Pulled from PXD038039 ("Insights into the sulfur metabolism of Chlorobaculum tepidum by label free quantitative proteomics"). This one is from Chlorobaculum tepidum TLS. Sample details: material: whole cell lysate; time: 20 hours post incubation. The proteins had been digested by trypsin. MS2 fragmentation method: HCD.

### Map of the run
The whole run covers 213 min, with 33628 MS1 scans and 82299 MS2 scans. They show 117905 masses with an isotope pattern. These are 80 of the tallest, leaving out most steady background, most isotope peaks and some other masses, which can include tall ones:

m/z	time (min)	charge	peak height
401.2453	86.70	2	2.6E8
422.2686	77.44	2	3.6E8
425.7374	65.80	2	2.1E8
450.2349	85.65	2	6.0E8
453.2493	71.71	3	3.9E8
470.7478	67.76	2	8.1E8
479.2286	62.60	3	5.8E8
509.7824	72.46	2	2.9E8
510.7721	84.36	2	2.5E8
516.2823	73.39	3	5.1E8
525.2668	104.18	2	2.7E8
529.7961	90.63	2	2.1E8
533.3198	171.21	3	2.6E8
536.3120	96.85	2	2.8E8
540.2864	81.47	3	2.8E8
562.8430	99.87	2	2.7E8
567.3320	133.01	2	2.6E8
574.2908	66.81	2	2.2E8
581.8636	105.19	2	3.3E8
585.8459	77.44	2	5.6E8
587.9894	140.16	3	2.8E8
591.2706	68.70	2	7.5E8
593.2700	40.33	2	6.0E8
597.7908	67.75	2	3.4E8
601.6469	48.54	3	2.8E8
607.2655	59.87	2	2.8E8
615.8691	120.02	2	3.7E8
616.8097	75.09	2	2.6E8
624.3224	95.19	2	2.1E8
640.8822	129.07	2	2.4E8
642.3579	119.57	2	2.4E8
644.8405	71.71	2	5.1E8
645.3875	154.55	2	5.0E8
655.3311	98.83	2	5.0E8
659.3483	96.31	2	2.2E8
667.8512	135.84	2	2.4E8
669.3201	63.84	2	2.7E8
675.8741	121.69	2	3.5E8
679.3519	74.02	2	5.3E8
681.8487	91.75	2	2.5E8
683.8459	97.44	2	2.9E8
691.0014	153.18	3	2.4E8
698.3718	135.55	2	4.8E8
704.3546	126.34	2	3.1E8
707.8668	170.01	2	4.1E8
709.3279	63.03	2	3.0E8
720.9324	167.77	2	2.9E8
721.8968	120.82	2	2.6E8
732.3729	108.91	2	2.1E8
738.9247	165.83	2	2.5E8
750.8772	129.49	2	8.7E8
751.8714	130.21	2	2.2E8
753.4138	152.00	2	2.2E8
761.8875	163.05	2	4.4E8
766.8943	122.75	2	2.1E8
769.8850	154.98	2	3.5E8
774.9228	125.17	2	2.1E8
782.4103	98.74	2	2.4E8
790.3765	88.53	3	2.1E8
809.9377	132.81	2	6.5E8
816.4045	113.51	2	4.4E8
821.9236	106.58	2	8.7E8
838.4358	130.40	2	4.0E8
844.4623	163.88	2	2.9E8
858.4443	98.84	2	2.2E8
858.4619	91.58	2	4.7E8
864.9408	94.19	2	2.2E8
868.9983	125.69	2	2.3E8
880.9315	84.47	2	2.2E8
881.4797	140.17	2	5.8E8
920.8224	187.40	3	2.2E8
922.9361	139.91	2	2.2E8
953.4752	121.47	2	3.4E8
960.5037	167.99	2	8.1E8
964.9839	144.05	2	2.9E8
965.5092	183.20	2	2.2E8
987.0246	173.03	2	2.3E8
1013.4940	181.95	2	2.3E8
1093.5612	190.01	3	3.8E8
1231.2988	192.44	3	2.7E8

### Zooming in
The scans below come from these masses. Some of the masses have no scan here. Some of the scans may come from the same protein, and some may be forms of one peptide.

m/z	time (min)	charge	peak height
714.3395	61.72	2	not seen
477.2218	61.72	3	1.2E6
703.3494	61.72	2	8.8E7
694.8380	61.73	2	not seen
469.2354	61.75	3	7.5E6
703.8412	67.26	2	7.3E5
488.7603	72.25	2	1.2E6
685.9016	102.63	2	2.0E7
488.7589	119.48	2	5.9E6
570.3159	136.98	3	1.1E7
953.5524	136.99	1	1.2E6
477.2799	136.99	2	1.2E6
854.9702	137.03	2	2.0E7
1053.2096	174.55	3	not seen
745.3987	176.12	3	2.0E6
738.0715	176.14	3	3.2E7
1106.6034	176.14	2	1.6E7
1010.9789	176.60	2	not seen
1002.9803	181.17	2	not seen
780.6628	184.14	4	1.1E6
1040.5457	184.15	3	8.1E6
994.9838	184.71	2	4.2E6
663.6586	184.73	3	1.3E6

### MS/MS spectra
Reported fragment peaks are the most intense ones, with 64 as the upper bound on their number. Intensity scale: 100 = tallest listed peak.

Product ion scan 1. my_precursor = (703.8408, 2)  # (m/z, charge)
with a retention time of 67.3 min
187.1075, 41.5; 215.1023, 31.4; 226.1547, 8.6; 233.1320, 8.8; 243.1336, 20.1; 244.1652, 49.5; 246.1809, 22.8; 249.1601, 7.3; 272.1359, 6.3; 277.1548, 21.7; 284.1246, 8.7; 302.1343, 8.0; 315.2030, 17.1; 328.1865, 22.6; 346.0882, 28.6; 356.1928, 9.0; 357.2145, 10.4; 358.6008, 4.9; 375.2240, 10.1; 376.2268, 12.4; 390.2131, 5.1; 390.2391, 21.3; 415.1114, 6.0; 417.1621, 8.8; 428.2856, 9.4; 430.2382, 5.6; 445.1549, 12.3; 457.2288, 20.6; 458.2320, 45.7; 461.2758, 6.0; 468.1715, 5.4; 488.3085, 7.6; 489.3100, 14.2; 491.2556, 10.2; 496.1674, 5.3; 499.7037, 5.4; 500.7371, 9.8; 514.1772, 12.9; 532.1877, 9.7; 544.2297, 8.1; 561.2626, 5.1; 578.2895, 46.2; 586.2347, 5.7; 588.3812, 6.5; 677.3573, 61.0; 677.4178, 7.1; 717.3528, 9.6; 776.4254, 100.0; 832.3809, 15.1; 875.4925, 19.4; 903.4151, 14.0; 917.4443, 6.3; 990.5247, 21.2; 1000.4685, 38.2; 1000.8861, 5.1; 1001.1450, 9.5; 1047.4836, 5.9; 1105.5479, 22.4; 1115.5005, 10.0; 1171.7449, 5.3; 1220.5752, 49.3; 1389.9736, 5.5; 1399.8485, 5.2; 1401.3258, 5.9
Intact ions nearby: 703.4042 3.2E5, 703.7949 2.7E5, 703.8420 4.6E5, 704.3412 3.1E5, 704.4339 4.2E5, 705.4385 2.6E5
Match: SVDN(+0.98)DVVVSTTNR
Conf.: secure
Protein: 3-isopropylmalate dehydratase, large subunit, putative (CT0614, Q8KER8)
What each peak is:
mz,ion
390.2131,y(3)
491.2556,y(4)
578.2895,y(5)
677.3573,y(6)
776.4254,y(7)
875.4925,y(8)
990.5247,y(9)
1105.5479,y(10)
1220.5752,y(11)
187.1075,b(2)
302.1343,b(3)
417.1621,b(4)
532.1877,b(5)
272.1359,y(2)-NH3
561.2626,y(5)-NH3
284.1246,b(3)-H2O
514.1772,b(5)-H2O
215.1023,internal VD
346.0882,internal DN(+0.98)D
445.1549,internal VDN(+0.98)D

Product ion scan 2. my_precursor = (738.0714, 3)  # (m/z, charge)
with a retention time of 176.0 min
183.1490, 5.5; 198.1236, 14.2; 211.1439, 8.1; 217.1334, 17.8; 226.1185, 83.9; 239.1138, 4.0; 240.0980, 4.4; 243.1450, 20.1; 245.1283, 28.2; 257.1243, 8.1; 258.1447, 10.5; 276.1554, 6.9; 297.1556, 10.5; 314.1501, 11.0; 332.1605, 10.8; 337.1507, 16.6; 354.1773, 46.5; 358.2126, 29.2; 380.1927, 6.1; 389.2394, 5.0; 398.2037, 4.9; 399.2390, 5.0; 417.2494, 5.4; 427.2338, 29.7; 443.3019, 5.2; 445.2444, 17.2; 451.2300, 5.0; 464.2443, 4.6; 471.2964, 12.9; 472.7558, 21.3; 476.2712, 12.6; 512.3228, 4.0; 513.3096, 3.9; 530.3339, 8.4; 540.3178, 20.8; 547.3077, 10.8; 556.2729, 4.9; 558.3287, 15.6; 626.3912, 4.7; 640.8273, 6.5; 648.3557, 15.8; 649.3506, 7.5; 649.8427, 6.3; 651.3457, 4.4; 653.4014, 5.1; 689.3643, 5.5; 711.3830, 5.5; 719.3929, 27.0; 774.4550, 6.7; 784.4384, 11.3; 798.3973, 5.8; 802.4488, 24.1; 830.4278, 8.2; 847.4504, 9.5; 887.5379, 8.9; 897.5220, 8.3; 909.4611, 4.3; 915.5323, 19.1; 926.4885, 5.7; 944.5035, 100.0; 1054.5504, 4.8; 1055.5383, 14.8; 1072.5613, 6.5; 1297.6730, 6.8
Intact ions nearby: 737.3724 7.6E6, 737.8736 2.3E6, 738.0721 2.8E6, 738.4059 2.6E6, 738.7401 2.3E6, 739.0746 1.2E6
Match: LPFSLPFLPQQPQATASLEK
Conf.: secure
Protein: Chlorosome protein I (csmI, O68988)
What each peak is:
mz,ion
276.1554,y(2)
389.2394,y(3)
476.2712,y(4)
547.3077,y(5)
648.3557,y(6)
719.3929,y(7)
847.4504,y(8)
944.5035,y(9)
472.7558,y(9)^2+
1072.5613,y(10)
1297.6730,y(12)
211.1439,b(2)
358.2126,b(3)
445.2444,b(4)
558.3287,b(5)
802.4488,b(7)
915.5323,b(8)
258.1447,y(2)-H2O
830.4278,y(8)-NH3
926.4885,y(9)-H2O
464.2443,y(9)-NH3^2+
1054.5504,y(10)-H2O
1055.5383,y(10)-NH3
640.8273,y(12)-NH3^2+
427.2338,b(4)-H2O
540.3178,b(5)-H2O
784.4384,b(7)-H2O
897.5220,b(8)-H2O
183.1490,a(2)
417.2494,a(4)
530.3339,a(5)
774.4550,a(7)
887.5379,a(8)
198.1236,internal PQ-CO
217.1334,internal PF-CO
226.1185,internal PQ
245.1283,internal PF
257.1243,internal QQ
297.1556,internal PQA
314.1501,internal PFS-H2O
332.1605,internal PFS
354.1773,internal PQQ
398.2037,internal PQAT
451.2300,internal PQQP
471.2964,internal LPFL
556.2729,internal PQATAS
689.3643,internal PFSLPF
711.3830,internal PFLPQQ

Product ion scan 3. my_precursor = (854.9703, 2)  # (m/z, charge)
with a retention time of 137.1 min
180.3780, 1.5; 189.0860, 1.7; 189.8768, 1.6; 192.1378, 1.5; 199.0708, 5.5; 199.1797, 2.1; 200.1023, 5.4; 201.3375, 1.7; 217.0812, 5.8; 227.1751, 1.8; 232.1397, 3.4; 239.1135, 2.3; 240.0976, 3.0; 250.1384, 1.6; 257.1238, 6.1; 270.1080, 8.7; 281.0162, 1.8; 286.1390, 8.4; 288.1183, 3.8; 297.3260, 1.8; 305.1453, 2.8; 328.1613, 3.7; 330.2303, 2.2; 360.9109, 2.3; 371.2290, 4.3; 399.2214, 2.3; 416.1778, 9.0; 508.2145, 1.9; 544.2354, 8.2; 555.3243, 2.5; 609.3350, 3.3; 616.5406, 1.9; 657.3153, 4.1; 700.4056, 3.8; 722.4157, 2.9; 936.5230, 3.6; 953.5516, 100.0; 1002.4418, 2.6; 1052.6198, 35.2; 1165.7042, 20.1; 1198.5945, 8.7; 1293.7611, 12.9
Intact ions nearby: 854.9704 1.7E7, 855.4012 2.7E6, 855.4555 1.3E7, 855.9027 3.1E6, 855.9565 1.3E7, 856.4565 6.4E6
Match: DTAQQIVPGVQNLIGR
Conf.: secure
Protein: Chlorosome protein I (csmI, O68988)
What each peak is:
mz,ion
232.1397,y(2)
700.4056,y(6)
953.5516,y(9)
1052.6198,y(10)
1165.7042,y(11)
1293.7611,y(12)
217.0812,b(2)
288.1183,b(3)
416.1778,b(4)
544.2354,b(5)
657.3153,b(6)
555.3243,y(5)-NH3
936.5230,y(9)-NH3
199.0708,b(2)-H2O
270.1080,b(3)-H2O
189.0860,a(2)
199.1797,internal LI-CO
200.1023,internal AQ
227.1751,internal LI
257.1238,internal QQ
328.1613,internal AQQ
609.3350,internal PGVQNL

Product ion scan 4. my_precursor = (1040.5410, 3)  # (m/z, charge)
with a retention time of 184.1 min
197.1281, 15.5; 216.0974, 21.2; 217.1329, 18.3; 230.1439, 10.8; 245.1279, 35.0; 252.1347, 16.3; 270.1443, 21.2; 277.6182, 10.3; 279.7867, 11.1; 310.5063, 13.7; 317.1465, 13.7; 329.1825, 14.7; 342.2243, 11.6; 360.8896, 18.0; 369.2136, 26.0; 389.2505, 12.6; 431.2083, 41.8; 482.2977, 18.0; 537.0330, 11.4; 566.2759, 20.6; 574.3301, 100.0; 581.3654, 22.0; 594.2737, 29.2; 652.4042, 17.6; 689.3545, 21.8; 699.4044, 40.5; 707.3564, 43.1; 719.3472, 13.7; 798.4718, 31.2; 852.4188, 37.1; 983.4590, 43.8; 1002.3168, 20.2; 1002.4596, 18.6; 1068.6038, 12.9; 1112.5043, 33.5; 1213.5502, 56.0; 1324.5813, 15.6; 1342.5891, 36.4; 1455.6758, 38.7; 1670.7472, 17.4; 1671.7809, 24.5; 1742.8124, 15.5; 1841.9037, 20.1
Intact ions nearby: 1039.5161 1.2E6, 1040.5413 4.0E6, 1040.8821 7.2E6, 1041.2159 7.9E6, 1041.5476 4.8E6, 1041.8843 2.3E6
Match: VAVTTNIVPATVLVASQLETEMYDGQTLR
Conf.: probable
Protein: 3-isopropylmalate dehydratase, large subunit, putative (CT0614, Q8KER8)
What each peak is:
mz,ion
389.2505,y(3)
574.3301,y(5)
689.3545,y(6)
852.4188,y(7)
983.4590,y(8)
1112.5043,y(9)
1213.5502,y(10)
1342.5891,y(11)
1455.6758,y(12)
699.4044,b(7)
798.4718,b(8)
1324.5813,y(11)-H2O
197.1281,internal VP
216.0974,internal TN
252.1347,internal PAT-H2O
270.1443,internal PAT
317.1465,internal TTN
329.1825,internal TNI
369.2136,internal VPAT
482.2977,internal PATVL
581.3654,internal PATVLV

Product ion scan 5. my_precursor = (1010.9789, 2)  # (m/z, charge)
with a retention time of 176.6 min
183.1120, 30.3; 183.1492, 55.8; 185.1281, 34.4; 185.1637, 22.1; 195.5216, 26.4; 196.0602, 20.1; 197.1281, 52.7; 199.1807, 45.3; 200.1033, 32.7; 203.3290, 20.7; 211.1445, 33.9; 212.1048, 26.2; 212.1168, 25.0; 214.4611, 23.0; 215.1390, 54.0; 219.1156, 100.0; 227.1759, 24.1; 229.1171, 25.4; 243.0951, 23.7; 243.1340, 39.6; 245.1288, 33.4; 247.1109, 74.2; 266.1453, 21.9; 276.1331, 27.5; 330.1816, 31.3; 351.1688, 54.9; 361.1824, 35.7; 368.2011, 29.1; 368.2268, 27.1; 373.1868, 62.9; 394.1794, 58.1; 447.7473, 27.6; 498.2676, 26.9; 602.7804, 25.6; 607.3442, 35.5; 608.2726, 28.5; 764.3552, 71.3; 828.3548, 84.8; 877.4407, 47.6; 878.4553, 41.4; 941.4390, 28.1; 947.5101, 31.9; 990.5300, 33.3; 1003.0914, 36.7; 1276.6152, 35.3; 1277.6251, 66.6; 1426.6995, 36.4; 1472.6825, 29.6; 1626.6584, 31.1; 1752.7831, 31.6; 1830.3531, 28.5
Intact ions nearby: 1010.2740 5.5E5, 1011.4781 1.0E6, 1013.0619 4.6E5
Match: M(+15.99)VFSNPFQLIGYAADM(+15.99)GK
Conf.: probable
Protein: Chlorosome protein I (csmI, O68988)
What each peak is:
mz,ion
351.1688,y(3)
608.2726,y(6)
828.3548,y(8)
941.4390,y(9)
1426.6995,y(13)
247.1109,b(2)
394.1794,b(3)
764.3552,y(8)-CH4SO
877.4407,y(9)-CH4SO
990.5300,y(10)-CH4SO
183.1120,b(2)-CH4SO
330.1816,b(3)-CH4SO
219.1156,a(2)
373.1868,internal PFQ

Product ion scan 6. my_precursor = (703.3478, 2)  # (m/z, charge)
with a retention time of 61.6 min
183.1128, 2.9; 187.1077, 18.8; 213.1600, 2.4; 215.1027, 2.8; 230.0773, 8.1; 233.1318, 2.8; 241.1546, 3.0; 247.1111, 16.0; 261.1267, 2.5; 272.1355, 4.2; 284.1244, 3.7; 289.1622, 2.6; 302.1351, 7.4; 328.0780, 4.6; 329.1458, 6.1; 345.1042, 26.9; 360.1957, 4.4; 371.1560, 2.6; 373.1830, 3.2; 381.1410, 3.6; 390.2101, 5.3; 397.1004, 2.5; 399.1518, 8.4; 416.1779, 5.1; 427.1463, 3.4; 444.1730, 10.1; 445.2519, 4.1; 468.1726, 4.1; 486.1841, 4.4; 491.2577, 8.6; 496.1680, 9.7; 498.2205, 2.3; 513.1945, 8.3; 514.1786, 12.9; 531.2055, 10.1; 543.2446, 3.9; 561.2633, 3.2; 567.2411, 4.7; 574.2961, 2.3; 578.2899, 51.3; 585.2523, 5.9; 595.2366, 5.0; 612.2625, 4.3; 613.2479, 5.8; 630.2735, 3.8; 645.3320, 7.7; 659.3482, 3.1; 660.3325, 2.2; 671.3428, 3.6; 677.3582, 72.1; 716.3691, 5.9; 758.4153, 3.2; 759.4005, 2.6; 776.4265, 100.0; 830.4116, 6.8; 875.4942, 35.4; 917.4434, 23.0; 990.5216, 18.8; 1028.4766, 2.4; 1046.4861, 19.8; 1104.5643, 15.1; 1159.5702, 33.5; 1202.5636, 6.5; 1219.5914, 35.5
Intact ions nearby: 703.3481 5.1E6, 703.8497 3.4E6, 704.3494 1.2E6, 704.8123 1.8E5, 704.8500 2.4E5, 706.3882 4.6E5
Relative to scan 1, this peptide measures about 0.99 Da lighter. The peaks in common include scan 1's b(3), y(3), y(4), y(5), y(6), y(7), y(8) and y(9). Shifted by that mass: scan 1's b(4) to 416.1779, b(5) to 531.2055, y(10) to 1104.5643, y(11) to 1219.5914.
Match: SVDNDVVVSTTNR
Conf.: secure
Protein: 3-isopropylmalate dehydratase, large subunit, putative (CT0614, Q8KER8)
What each peak is:
mz,ion
289.1622,y(2)
390.2101,y(3)
491.2577,y(4)
578.2899,y(5)
677.3582,y(6)
776.4265,y(7)
875.4942,y(8)
990.5216,y(9)
1104.5643,y(10)
1219.5914,y(11)
187.1077,b(2)
302.1351,b(3)
416.1779,b(4)
531.2055,b(5)
630.2735,b(6)
272.1355,y(2)-NH3
373.1830,y(3)-NH3
561.2633,y(5)-NH3
659.3482,y(6)-H2O
660.3325,y(6)-NH3
758.4153,y(7)-H2O
759.4005,y(7)-NH3
1202.5636,y(11)-NH3
284.1244,b(3)-H2O
399.1518,b(4)-NH3
513.1945,b(5)-H2O
514.1786,b(5)-NH3
612.2625,b(6)-H2O
613.2479,b(6)-NH3
215.1027,internal VD
230.0773,internal DN
329.1458,internal VDN
345.1042,internal DND
444.1730,internal VDND
Another precursor seems to contribute: VM(+15.99)LESNAAEQAAR, 2+, precursor 703.34. Ions: b(2) 247.1111, b(3) 360.1957, y(4) 445.2519, y(5) 574.2961, y(6) 645.3320, y(7) 716.3691, y(8) 830.4116, y(9) 917.4434, y(10) 1046.4861, y(11) 1159.5702

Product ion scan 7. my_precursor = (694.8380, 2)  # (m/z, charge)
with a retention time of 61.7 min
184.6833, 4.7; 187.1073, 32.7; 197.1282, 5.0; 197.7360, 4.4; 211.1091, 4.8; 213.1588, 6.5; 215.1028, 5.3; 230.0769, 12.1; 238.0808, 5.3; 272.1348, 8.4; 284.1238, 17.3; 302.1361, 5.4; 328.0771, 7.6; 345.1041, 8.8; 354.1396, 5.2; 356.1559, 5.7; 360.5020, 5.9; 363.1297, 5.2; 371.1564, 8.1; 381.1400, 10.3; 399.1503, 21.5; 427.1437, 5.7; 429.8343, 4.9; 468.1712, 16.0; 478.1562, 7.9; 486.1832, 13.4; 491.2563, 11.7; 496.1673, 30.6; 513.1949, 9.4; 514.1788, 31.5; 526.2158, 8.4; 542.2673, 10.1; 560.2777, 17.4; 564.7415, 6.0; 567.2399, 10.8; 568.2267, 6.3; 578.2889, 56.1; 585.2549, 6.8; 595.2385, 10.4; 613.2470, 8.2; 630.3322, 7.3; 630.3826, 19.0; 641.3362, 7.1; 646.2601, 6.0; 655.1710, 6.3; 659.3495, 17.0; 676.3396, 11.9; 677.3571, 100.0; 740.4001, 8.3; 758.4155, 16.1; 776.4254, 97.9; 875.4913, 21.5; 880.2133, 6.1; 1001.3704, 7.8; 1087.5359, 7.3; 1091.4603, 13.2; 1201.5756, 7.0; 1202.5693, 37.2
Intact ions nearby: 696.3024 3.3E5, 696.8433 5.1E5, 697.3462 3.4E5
Relative to scan 6, this peptide measures about 17.02 Da lighter. Shared peaks include that scan's b(2), b(3), y(4), y(5), y(6), y(7) and y(8). Shifted by that mass: that scan's b(4) to 399.1503, b(5) to 514.1788, b(6) to 613.2470, y(10) to 1087.5359, y(11) to 1202.5693.
Match: SVDN(-17.03)DVVVSTTNR
Conf.: favoured
Protein: 3-isopropylmalate dehydratase, large subunit, putative (CT0614, Q8KER8), if the peptide is right
What each peak is:
mz,ion
491.2563,y(4)
578.2889,y(5)
677.3571,y(6)
776.4254,y(7)
875.4913,y(8)
1087.5359,y(10)
1202.5693,y(11)
187.1073,b(2)
302.1361,b(3)
399.1503,b(4)
514.1788,b(5)
613.2470,b(6)
272.1348,y(2)-NH3
560.2777,y(5)-H2O
659.3495,y(6)-H2O
758.4155,y(7)-H2O
284.1238,b(3)-H2O
381.1400,b(4)-H2O
496.1673,b(5)-H2O
595.2385,b(6)-H2O
371.1564,a(4)
486.1832,a(5)
585.2549,a(6)
215.1028,internal VD
328.0771,internal DN(-17.03)D
427.1437,internal VDN(-17.03)D

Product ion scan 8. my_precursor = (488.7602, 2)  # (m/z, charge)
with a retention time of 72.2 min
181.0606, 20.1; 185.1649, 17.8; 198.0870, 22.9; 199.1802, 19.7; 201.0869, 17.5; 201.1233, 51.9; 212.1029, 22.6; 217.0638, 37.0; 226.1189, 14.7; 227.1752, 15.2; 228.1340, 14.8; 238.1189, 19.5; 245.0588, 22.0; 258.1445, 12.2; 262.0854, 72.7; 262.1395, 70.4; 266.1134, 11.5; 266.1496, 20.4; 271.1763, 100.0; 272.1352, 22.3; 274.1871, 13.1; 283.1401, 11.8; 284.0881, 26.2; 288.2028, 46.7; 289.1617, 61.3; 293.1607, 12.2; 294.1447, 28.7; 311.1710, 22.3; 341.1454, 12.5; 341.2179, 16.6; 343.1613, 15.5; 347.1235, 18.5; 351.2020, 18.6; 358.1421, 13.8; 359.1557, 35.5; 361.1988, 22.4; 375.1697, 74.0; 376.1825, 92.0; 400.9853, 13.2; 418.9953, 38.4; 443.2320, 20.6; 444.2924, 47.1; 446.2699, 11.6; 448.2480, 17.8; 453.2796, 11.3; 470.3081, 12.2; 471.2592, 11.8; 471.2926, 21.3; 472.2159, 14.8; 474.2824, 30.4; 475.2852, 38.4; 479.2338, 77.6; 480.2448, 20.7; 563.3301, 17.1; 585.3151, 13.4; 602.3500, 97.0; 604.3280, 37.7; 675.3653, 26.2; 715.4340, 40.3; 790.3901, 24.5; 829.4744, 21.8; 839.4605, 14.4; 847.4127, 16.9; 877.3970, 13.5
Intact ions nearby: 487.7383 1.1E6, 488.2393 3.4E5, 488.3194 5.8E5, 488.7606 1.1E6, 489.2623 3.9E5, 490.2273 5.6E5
Match: M(+15.99)NLIINDK
Conf.: secure
Protein: Chlorosome protein I (csmI, O68988)
What each peak is:
mz,ion
262.1395,y(2)
376.1825,y(3)
602.3500,y(5)
715.4340,y(6)
829.4744,y(7)
262.0854,b(2)
375.1697,b(3)
359.1557,y(3)-NH3
471.2592,y(4)-H2O
198.0870,b(2)-CH4SO
245.0588,b(2)-NH3
311.1710,b(3)-CH4SO
358.1421,b(3)-NH3
480.2448,precursor-NH3^2+
341.2179,internal NLI
343.1613,internal IND

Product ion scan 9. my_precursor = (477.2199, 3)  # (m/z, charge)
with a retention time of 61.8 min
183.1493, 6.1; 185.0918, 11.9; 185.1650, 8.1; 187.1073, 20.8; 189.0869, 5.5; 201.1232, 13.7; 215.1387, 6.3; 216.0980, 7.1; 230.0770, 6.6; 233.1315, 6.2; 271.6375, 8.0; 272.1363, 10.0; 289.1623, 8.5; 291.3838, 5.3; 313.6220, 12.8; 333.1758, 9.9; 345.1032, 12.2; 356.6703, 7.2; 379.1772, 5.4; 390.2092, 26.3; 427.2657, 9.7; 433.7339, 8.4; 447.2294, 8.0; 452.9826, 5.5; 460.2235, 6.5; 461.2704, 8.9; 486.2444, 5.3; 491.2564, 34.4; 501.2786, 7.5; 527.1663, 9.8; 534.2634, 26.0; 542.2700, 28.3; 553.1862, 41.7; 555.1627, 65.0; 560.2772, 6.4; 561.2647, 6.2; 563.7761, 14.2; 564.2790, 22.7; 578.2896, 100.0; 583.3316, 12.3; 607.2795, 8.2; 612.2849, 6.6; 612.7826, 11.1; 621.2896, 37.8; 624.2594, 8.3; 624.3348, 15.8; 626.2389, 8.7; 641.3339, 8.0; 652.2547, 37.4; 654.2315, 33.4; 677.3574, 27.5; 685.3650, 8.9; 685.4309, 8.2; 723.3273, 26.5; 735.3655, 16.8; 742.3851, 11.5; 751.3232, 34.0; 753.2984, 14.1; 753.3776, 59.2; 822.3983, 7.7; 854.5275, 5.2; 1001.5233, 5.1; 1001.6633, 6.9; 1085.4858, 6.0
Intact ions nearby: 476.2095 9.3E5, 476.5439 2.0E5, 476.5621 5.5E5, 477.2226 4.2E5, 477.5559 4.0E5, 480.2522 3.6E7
Relative to scan 6, the neutral mass is about 23.96 Da heavier. Shared peaks include scan 6's b(2), y(2), y(3), y(4), y(5) and y(6). Moved by the same mass: that scan's b(5) to 555.1627, b(6) to 654.2315.
Match: SVDNDVVVSTTNR + an aluminium ion in place of three protons (+23.958 Da) (site open)
Conf.: probable
Protein: 3-isopropylmalate dehydratase, large subunit, putative (CT0614, Q8KER8)
What each peak is:
mz,ion
289.1623,y(2)
390.2092,y(3)
491.2564,y(4)
578.2896,y(5)
677.3574,y(6)
187.1073,b(2)
555.1627,b(5)
654.2315,b(6)
753.2984,b(7)
272.1363,y(2)-NH3
560.2772,y(5)-H2O
561.2647,y(5)-NH3
527.1663,a(5)
626.2389,a(6)

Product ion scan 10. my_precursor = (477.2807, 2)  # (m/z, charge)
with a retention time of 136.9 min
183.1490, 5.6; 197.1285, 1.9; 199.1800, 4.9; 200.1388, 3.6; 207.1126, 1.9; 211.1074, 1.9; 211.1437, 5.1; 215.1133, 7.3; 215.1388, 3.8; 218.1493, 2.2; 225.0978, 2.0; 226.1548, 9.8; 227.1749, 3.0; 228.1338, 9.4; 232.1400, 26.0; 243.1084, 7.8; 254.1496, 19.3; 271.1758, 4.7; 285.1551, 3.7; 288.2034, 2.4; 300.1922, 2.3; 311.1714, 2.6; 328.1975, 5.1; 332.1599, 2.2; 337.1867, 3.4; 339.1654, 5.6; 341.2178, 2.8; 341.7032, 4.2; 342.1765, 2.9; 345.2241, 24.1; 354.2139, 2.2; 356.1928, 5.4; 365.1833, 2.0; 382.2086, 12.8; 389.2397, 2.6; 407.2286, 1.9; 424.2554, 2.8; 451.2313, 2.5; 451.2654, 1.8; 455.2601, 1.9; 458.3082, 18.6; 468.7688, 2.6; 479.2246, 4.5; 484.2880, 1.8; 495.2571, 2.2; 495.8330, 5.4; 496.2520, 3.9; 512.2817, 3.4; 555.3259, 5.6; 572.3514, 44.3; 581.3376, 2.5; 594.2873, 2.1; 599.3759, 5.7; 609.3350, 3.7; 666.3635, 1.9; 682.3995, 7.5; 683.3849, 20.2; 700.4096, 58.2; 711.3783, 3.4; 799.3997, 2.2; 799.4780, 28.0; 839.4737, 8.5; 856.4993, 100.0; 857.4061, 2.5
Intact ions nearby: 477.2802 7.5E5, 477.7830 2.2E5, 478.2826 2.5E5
Match: PGVQNLIGR
Conf.: secure
Protein: Chlorosome protein I (csmI, O68988)
What each peak is:
mz,ion
232.1400,y(2)
345.2241,y(3)
458.3082,y(4)
572.3514,y(5)
700.4096,y(6)
799.4780,y(7)
856.4993,y(8)
254.1496,b(3)
382.2086,b(4)
496.2520,b(5)
609.3350,b(6)
215.1133,y(2)-NH3
328.1975,y(3)-NH3
555.3259,y(5)-NH3
683.3849,y(6)-NH3
839.4737,y(8)-NH3
365.1833,b(4)-NH3
479.2246,b(5)-NH3
226.1548,a(3)
354.2139,a(4)
581.3376,a(6)
468.7688,precursor-NH3^2+
199.1800,internal LI-CO
200.1388,internal VQ-CO
227.1749,internal LI
228.1338,internal VQ
243.1084,internal QN
285.1551,internal GVQ
341.2178,internal NLI
342.1765,internal VQN
356.1928,internal QNL
455.2601,internal VQNL

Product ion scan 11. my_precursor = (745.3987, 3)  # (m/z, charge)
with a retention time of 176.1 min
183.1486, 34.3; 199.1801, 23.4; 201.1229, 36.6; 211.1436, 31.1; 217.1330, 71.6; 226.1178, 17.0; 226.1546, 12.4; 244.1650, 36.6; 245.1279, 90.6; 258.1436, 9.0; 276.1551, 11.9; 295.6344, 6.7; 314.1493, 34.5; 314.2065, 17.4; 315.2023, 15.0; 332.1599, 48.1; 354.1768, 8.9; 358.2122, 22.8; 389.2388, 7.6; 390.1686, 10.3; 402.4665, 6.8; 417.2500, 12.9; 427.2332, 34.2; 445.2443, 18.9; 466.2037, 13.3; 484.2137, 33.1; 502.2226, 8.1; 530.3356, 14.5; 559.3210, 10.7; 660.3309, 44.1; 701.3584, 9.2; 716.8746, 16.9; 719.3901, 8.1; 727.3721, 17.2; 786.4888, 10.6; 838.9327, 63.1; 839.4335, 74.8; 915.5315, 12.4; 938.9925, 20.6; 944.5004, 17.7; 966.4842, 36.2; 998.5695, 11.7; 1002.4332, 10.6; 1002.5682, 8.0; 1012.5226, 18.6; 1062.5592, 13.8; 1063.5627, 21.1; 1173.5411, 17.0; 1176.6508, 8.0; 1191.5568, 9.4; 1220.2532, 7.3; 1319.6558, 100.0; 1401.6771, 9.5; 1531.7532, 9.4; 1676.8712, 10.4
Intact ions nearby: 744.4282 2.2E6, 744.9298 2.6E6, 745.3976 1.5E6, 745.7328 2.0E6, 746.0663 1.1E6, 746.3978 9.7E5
Match: no confident match

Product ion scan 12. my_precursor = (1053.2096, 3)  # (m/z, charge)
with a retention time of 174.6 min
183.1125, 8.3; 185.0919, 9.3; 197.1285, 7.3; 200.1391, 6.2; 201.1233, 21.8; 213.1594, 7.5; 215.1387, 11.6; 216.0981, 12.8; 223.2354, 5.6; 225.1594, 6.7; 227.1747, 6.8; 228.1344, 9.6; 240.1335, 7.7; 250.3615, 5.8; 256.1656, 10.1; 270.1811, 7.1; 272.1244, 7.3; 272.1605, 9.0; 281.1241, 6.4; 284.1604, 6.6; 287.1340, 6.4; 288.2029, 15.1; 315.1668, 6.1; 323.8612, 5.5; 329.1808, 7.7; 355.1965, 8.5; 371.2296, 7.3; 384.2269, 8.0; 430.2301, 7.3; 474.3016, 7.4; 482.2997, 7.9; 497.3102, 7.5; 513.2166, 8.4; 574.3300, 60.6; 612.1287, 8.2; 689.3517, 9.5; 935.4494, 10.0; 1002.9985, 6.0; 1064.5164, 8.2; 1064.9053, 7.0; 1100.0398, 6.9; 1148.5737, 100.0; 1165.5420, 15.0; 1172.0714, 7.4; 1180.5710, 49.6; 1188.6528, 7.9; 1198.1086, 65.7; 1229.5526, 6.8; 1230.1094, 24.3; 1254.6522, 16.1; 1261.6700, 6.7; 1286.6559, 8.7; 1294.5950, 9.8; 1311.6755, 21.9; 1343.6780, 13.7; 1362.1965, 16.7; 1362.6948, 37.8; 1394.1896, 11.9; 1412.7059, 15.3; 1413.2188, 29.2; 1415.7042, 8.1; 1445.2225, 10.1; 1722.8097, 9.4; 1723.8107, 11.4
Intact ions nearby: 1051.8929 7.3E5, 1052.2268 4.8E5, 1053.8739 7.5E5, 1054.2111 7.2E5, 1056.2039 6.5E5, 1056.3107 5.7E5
Match: VAVTTNIVPATVLVASQLETEM(+15.99)YDGQTLR and a sodium ion in place of a proton (+21.982 Da), position not fixed by the fragments
Conf.: uncertain
Protein: 3-isopropylmalate dehydratase, large subunit, putative (CT0614, Q8KER8), if the peptide is right
What each peak is:
mz,ion
288.2029,y(2)
574.3300,y(5)
689.3517,y(6)
1229.5526,y(10)
1180.5710,y(21)^2+
1230.1094,y(22)^2+
1286.6559,y(23)^2+
1343.6780,y(24)^2+
1394.1896,y(25)^2+
270.1811,b(3)
371.2296,b(4)
1165.5420,y(10)-CH4SO
1148.5737,y(21)-CH4SO^2+
1172.0714,y(21)-NH3^2+
1198.1086,y(22)-CH4SO^2+
1254.6522,y(23)-CH4SO^2+
1311.6755,y(24)-CH4SO^2+
1362.1965,y(25)-CH4SO^2+
272.1605,internal AVT
287.1340,internal ASQ
329.1808,internal TNI
430.2301,internal TTNI
482.2997,internal PATVL
1362.6948,y(25)-CH4SO^2+ isotope

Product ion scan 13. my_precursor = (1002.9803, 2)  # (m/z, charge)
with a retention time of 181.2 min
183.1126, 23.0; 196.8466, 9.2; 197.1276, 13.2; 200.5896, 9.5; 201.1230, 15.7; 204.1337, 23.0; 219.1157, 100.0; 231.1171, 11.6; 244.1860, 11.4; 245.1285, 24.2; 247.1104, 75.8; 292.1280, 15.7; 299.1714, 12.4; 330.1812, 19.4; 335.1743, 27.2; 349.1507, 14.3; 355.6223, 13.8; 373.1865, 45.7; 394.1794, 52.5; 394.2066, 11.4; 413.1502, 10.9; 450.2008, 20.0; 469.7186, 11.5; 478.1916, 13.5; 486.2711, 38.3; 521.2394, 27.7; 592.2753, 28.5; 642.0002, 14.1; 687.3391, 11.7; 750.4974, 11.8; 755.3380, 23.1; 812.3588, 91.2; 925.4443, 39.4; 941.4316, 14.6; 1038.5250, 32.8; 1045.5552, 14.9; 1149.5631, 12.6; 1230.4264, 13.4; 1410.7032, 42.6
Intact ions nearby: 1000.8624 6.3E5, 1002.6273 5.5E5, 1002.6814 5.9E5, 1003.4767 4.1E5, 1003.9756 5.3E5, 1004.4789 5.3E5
Compared with scan 5, this peptide measures about 16.00 Da lighter. The peaks in common include that scan's b(2) and b(3). Shifted by that mass: that scan's y(3) to 335.1743, y(6) to 592.2753, y(8) to 812.3588, y(9) to 925.4443, y(13) to 1410.7032.
Match: M(+15.99)VFSNPFQLIGYAADMGK
Conf.: secure
Protein: Chlorosome protein I (csmI, O68988)
What each peak is:
mz,ion
204.1337,y(2)
335.1743,y(3)
450.2008,y(4)
521.2394,y(5)
592.2753,y(6)
755.3380,y(7)
812.3588,y(8)
925.4443,y(9)
1038.5250,y(10)
1410.7032,y(13)
247.1104,b(2)
394.1794,b(3)
1149.5631,y(11)-NH3
183.1126,b(2)-CH4SO
330.1812,b(3)-CH4SO
219.1157,a(2)
245.1285,internal PF
292.1280,internal GYA
349.1507,internal FSN
373.1865,internal PFQ
486.2711,internal PFQL

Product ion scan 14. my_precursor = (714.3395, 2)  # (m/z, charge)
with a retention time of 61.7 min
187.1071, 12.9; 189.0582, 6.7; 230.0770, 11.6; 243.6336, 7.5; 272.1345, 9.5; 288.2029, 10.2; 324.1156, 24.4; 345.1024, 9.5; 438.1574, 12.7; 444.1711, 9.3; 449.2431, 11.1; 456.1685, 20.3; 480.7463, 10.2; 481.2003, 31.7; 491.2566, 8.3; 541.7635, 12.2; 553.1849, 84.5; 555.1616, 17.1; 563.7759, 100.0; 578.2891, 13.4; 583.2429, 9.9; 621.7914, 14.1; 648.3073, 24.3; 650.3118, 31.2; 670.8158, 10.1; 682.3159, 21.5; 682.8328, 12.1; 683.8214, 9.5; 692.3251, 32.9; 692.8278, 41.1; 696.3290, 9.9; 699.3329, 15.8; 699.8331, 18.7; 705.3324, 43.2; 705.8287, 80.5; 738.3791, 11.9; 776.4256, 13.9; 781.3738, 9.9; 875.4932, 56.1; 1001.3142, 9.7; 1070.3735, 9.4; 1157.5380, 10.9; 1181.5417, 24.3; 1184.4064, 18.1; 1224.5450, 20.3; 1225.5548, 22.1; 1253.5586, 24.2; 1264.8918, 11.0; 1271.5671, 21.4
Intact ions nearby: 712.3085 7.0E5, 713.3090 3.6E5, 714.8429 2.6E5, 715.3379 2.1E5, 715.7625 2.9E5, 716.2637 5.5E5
Relative to scan 6, this peptide measures about 21.98 Da heavier. The peaks in common include that scan's b(2), y(4), y(5), y(7) and y(8). Shifted by that mass: that scan's b(3) to 324.1156, b(4) to 438.1574, b(5) to 553.1849.
Match: SVDNDVVVSTTNR and a sodium ion in place of a proton (+21.982 Da), position not fixed by the fragments
Conf.: probable
Protein: 3-isopropylmalate dehydratase, large subunit, putative (CT0614, Q8KER8)
What each peak is:
mz,ion
491.2566,y(4)
578.2891,y(5)
776.4256,y(7)
875.4932,y(8)
670.8158,y(12)^2+
187.1071,b(2)
324.1156,b(3)
438.1574,b(4)
553.1849,b(5)
1253.5586,b(12)
272.1345,y(2)-NH3
1224.5450,y(11)-NH3
705.3324,precursor-H2O^2+
705.8287,precursor-NH3^2+
1225.5548,y(11)-NH3 isotope

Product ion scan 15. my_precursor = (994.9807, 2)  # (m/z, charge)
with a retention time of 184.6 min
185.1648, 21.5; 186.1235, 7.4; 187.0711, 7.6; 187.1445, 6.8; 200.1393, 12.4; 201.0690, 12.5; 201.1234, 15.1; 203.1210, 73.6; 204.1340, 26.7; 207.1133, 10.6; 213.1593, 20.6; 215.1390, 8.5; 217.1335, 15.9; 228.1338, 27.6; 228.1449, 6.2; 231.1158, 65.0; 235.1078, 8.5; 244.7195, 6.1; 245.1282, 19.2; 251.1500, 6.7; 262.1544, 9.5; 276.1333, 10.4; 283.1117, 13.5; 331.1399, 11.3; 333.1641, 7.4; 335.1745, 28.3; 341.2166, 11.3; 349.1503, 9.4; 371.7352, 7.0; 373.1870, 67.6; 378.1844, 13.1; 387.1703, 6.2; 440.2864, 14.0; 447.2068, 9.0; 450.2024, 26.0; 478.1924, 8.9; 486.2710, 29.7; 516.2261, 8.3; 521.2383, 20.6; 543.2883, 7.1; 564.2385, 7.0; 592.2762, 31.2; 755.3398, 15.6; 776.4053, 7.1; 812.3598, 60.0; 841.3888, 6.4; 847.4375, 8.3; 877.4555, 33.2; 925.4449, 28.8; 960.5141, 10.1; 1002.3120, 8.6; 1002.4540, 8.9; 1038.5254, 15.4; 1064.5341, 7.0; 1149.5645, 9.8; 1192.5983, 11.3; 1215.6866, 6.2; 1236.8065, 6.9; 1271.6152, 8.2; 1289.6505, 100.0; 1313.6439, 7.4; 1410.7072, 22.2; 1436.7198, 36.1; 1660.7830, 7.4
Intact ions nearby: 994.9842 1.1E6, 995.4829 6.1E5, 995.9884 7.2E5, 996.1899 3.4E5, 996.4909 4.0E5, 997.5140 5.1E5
Relative to scan 13, the neutral mass is about 16.00 Da lighter. Recurring here: that scan's y(4), y(5), y(6), y(7), y(8), y(9), y(10) and y(13). Shifted by that mass: that scan's b(2) to 231.1158, b(3) to 378.1844.
Match: MVFSNPFQLIGYAADMGK
Conf.: secure
Protein: Chlorosome protein I (csmI, O68988)
What each peak is:
mz,ion
204.1340,y(2)
335.1745,y(3)
450.2024,y(4)
521.2383,y(5)
592.2762,y(6)
755.3398,y(7)
812.3598,y(8)
925.4449,y(9)
1038.5254,y(10)
1313.6439,y(12)
1410.7072,y(13)
231.1158,b(2)
378.1844,b(3)
186.1235,y(2)-H2O
1149.5645,y(11)-NH3
447.2068,b(4)-H2O
203.1210,a(2)
331.1399,internal FSN-H2O
349.1503,internal FSN
373.1870,internal PFQ
486.2710,internal PFQL

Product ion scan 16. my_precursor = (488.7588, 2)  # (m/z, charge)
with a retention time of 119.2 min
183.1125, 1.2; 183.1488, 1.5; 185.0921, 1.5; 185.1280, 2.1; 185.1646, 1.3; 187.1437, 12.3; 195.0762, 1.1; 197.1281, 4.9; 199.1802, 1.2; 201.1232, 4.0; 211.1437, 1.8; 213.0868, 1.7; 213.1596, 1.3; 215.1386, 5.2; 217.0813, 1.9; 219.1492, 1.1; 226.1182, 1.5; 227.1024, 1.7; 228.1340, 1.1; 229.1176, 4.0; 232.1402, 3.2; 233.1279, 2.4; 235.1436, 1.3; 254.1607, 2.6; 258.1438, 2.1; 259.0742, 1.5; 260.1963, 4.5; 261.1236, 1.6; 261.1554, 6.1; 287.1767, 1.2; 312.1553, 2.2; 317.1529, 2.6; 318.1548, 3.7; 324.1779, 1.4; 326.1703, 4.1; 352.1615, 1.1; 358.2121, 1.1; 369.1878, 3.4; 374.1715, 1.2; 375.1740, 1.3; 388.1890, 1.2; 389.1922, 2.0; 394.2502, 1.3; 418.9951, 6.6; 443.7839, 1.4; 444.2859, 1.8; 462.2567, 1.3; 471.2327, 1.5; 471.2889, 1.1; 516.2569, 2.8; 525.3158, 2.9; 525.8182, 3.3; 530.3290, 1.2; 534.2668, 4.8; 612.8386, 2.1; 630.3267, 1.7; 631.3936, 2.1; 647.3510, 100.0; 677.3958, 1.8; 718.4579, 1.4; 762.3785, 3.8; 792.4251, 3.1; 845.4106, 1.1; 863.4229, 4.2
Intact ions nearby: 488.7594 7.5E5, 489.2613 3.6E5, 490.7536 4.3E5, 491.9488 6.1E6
Match: LTDPRDFL
Conf.: secure
Protein: 3-isopropylmalate dehydratase, large subunit, putative (CT0614, Q8KER8)
What each peak is:
mz,ion
647.3510,y(5)
324.1779,y(5)^2+
762.3785,y(6)
863.4229,y(7)
215.1386,b(2)
845.4106,b(7)
630.3267,y(5)-NH3
197.1281,b(2)-H2O
312.1553,b(3)-H2O
187.1437,a(2)
185.0921,internal DP-CO
213.0868,internal DP
217.0813,internal TD
254.1607,internal PR
369.1878,internal DPR
516.2569,internal PRDF

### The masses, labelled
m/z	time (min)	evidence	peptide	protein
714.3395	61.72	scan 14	SVDNDVVVSTTNR plus a sodium ion in place of a proton (+21.982 Da), site not determined	3-isopropylmalate dehydratase, large subunit, putative (Q8KER8)
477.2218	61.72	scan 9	SVDNDVVVSTTNR plus an aluminium ion in place of three protons (+23.958 Da), site not determined	3-isopropylmalate dehydratase, large subunit, putative (Q8KER8)
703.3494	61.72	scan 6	SVDNDVVVSTTNR	3-isopropylmalate dehydratase, large subunit, putative (Q8KER8)
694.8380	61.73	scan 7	SVDN(-17.03)DVVVSTTNR (uncertain)	3-isopropylmalate dehydratase, large subunit, putative (Q8KER8), if the peptide is right
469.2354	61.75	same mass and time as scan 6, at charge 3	SVDNDVVVSTTNR	3-isopropylmalate dehydratase, large subunit, putative (Q8KER8)
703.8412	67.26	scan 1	SVDN(+0.98)DVVVSTTNR	3-isopropylmalate dehydratase, large subunit, putative (Q8KER8)
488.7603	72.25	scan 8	M(+15.99)NLIINDK	csmI
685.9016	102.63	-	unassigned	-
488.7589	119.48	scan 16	LTDPRDFL	3-isopropylmalate dehydratase, large subunit, putative (Q8KER8)
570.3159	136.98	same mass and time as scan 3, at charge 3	DTAQQIVPGVQNLIGR	csmI
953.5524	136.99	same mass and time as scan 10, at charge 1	PGVQNLIGR	csmI
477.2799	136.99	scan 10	PGVQNLIGR	csmI
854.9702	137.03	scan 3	DTAQQIVPGVQNLIGR	csmI
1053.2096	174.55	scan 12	VAVTTNIVPATVLVASQLETEM(+15.99)YDGQTLR + a sodium ion in place of a proton (+21.982 Da) (site open) (only a guess)	3-isopropylmalate dehydratase, large subunit, putative (Q8KER8), if the peptide is right
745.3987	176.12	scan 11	unassigned	-
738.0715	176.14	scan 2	LPFSLPFLPQQPQATASLEK	csmI
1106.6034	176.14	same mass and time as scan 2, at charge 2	LPFSLPFLPQQPQATASLEK	csmI
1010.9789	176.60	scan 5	M(+15.99)VFSNPFQLIGYAADM(+15.99)GK	csmI
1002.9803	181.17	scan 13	M(+15.99)VFSNPFQLIGYAADMGK	csmI
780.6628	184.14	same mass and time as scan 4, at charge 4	VAVTTNIVPATVLVASQLETEMYDGQTLR	3-isopropylmalate dehydratase, large subunit, putative (Q8KER8)
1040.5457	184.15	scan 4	VAVTTNIVPATVLVASQLETEMYDGQTLR	3-isopropylmalate dehydratase, large subunit, putative (Q8KER8)
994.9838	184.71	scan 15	MVFSNPFQLIGYAADMGK	csmI
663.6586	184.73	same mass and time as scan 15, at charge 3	MVFSNPFQLIGYAADMGK	csmI

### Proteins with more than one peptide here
- Scans 1, 4, 6, 9, 14 and 16: 3 peptides of 3-isopropylmalate dehydratase, large subunit, putative (CT0614, Q8KER8). These scans cover residues 325-353, 382-394 and 424-431 of its 431 residues. Scans 7 and 12 may belong here too.
- Scans 2, 3, 5, 8, 10, 13 and 15: 5 peptides of Chlorosome protein I (csmI, O68988). These scans cover residues 1-8, 99-132 and 214-233 of its 244 residues.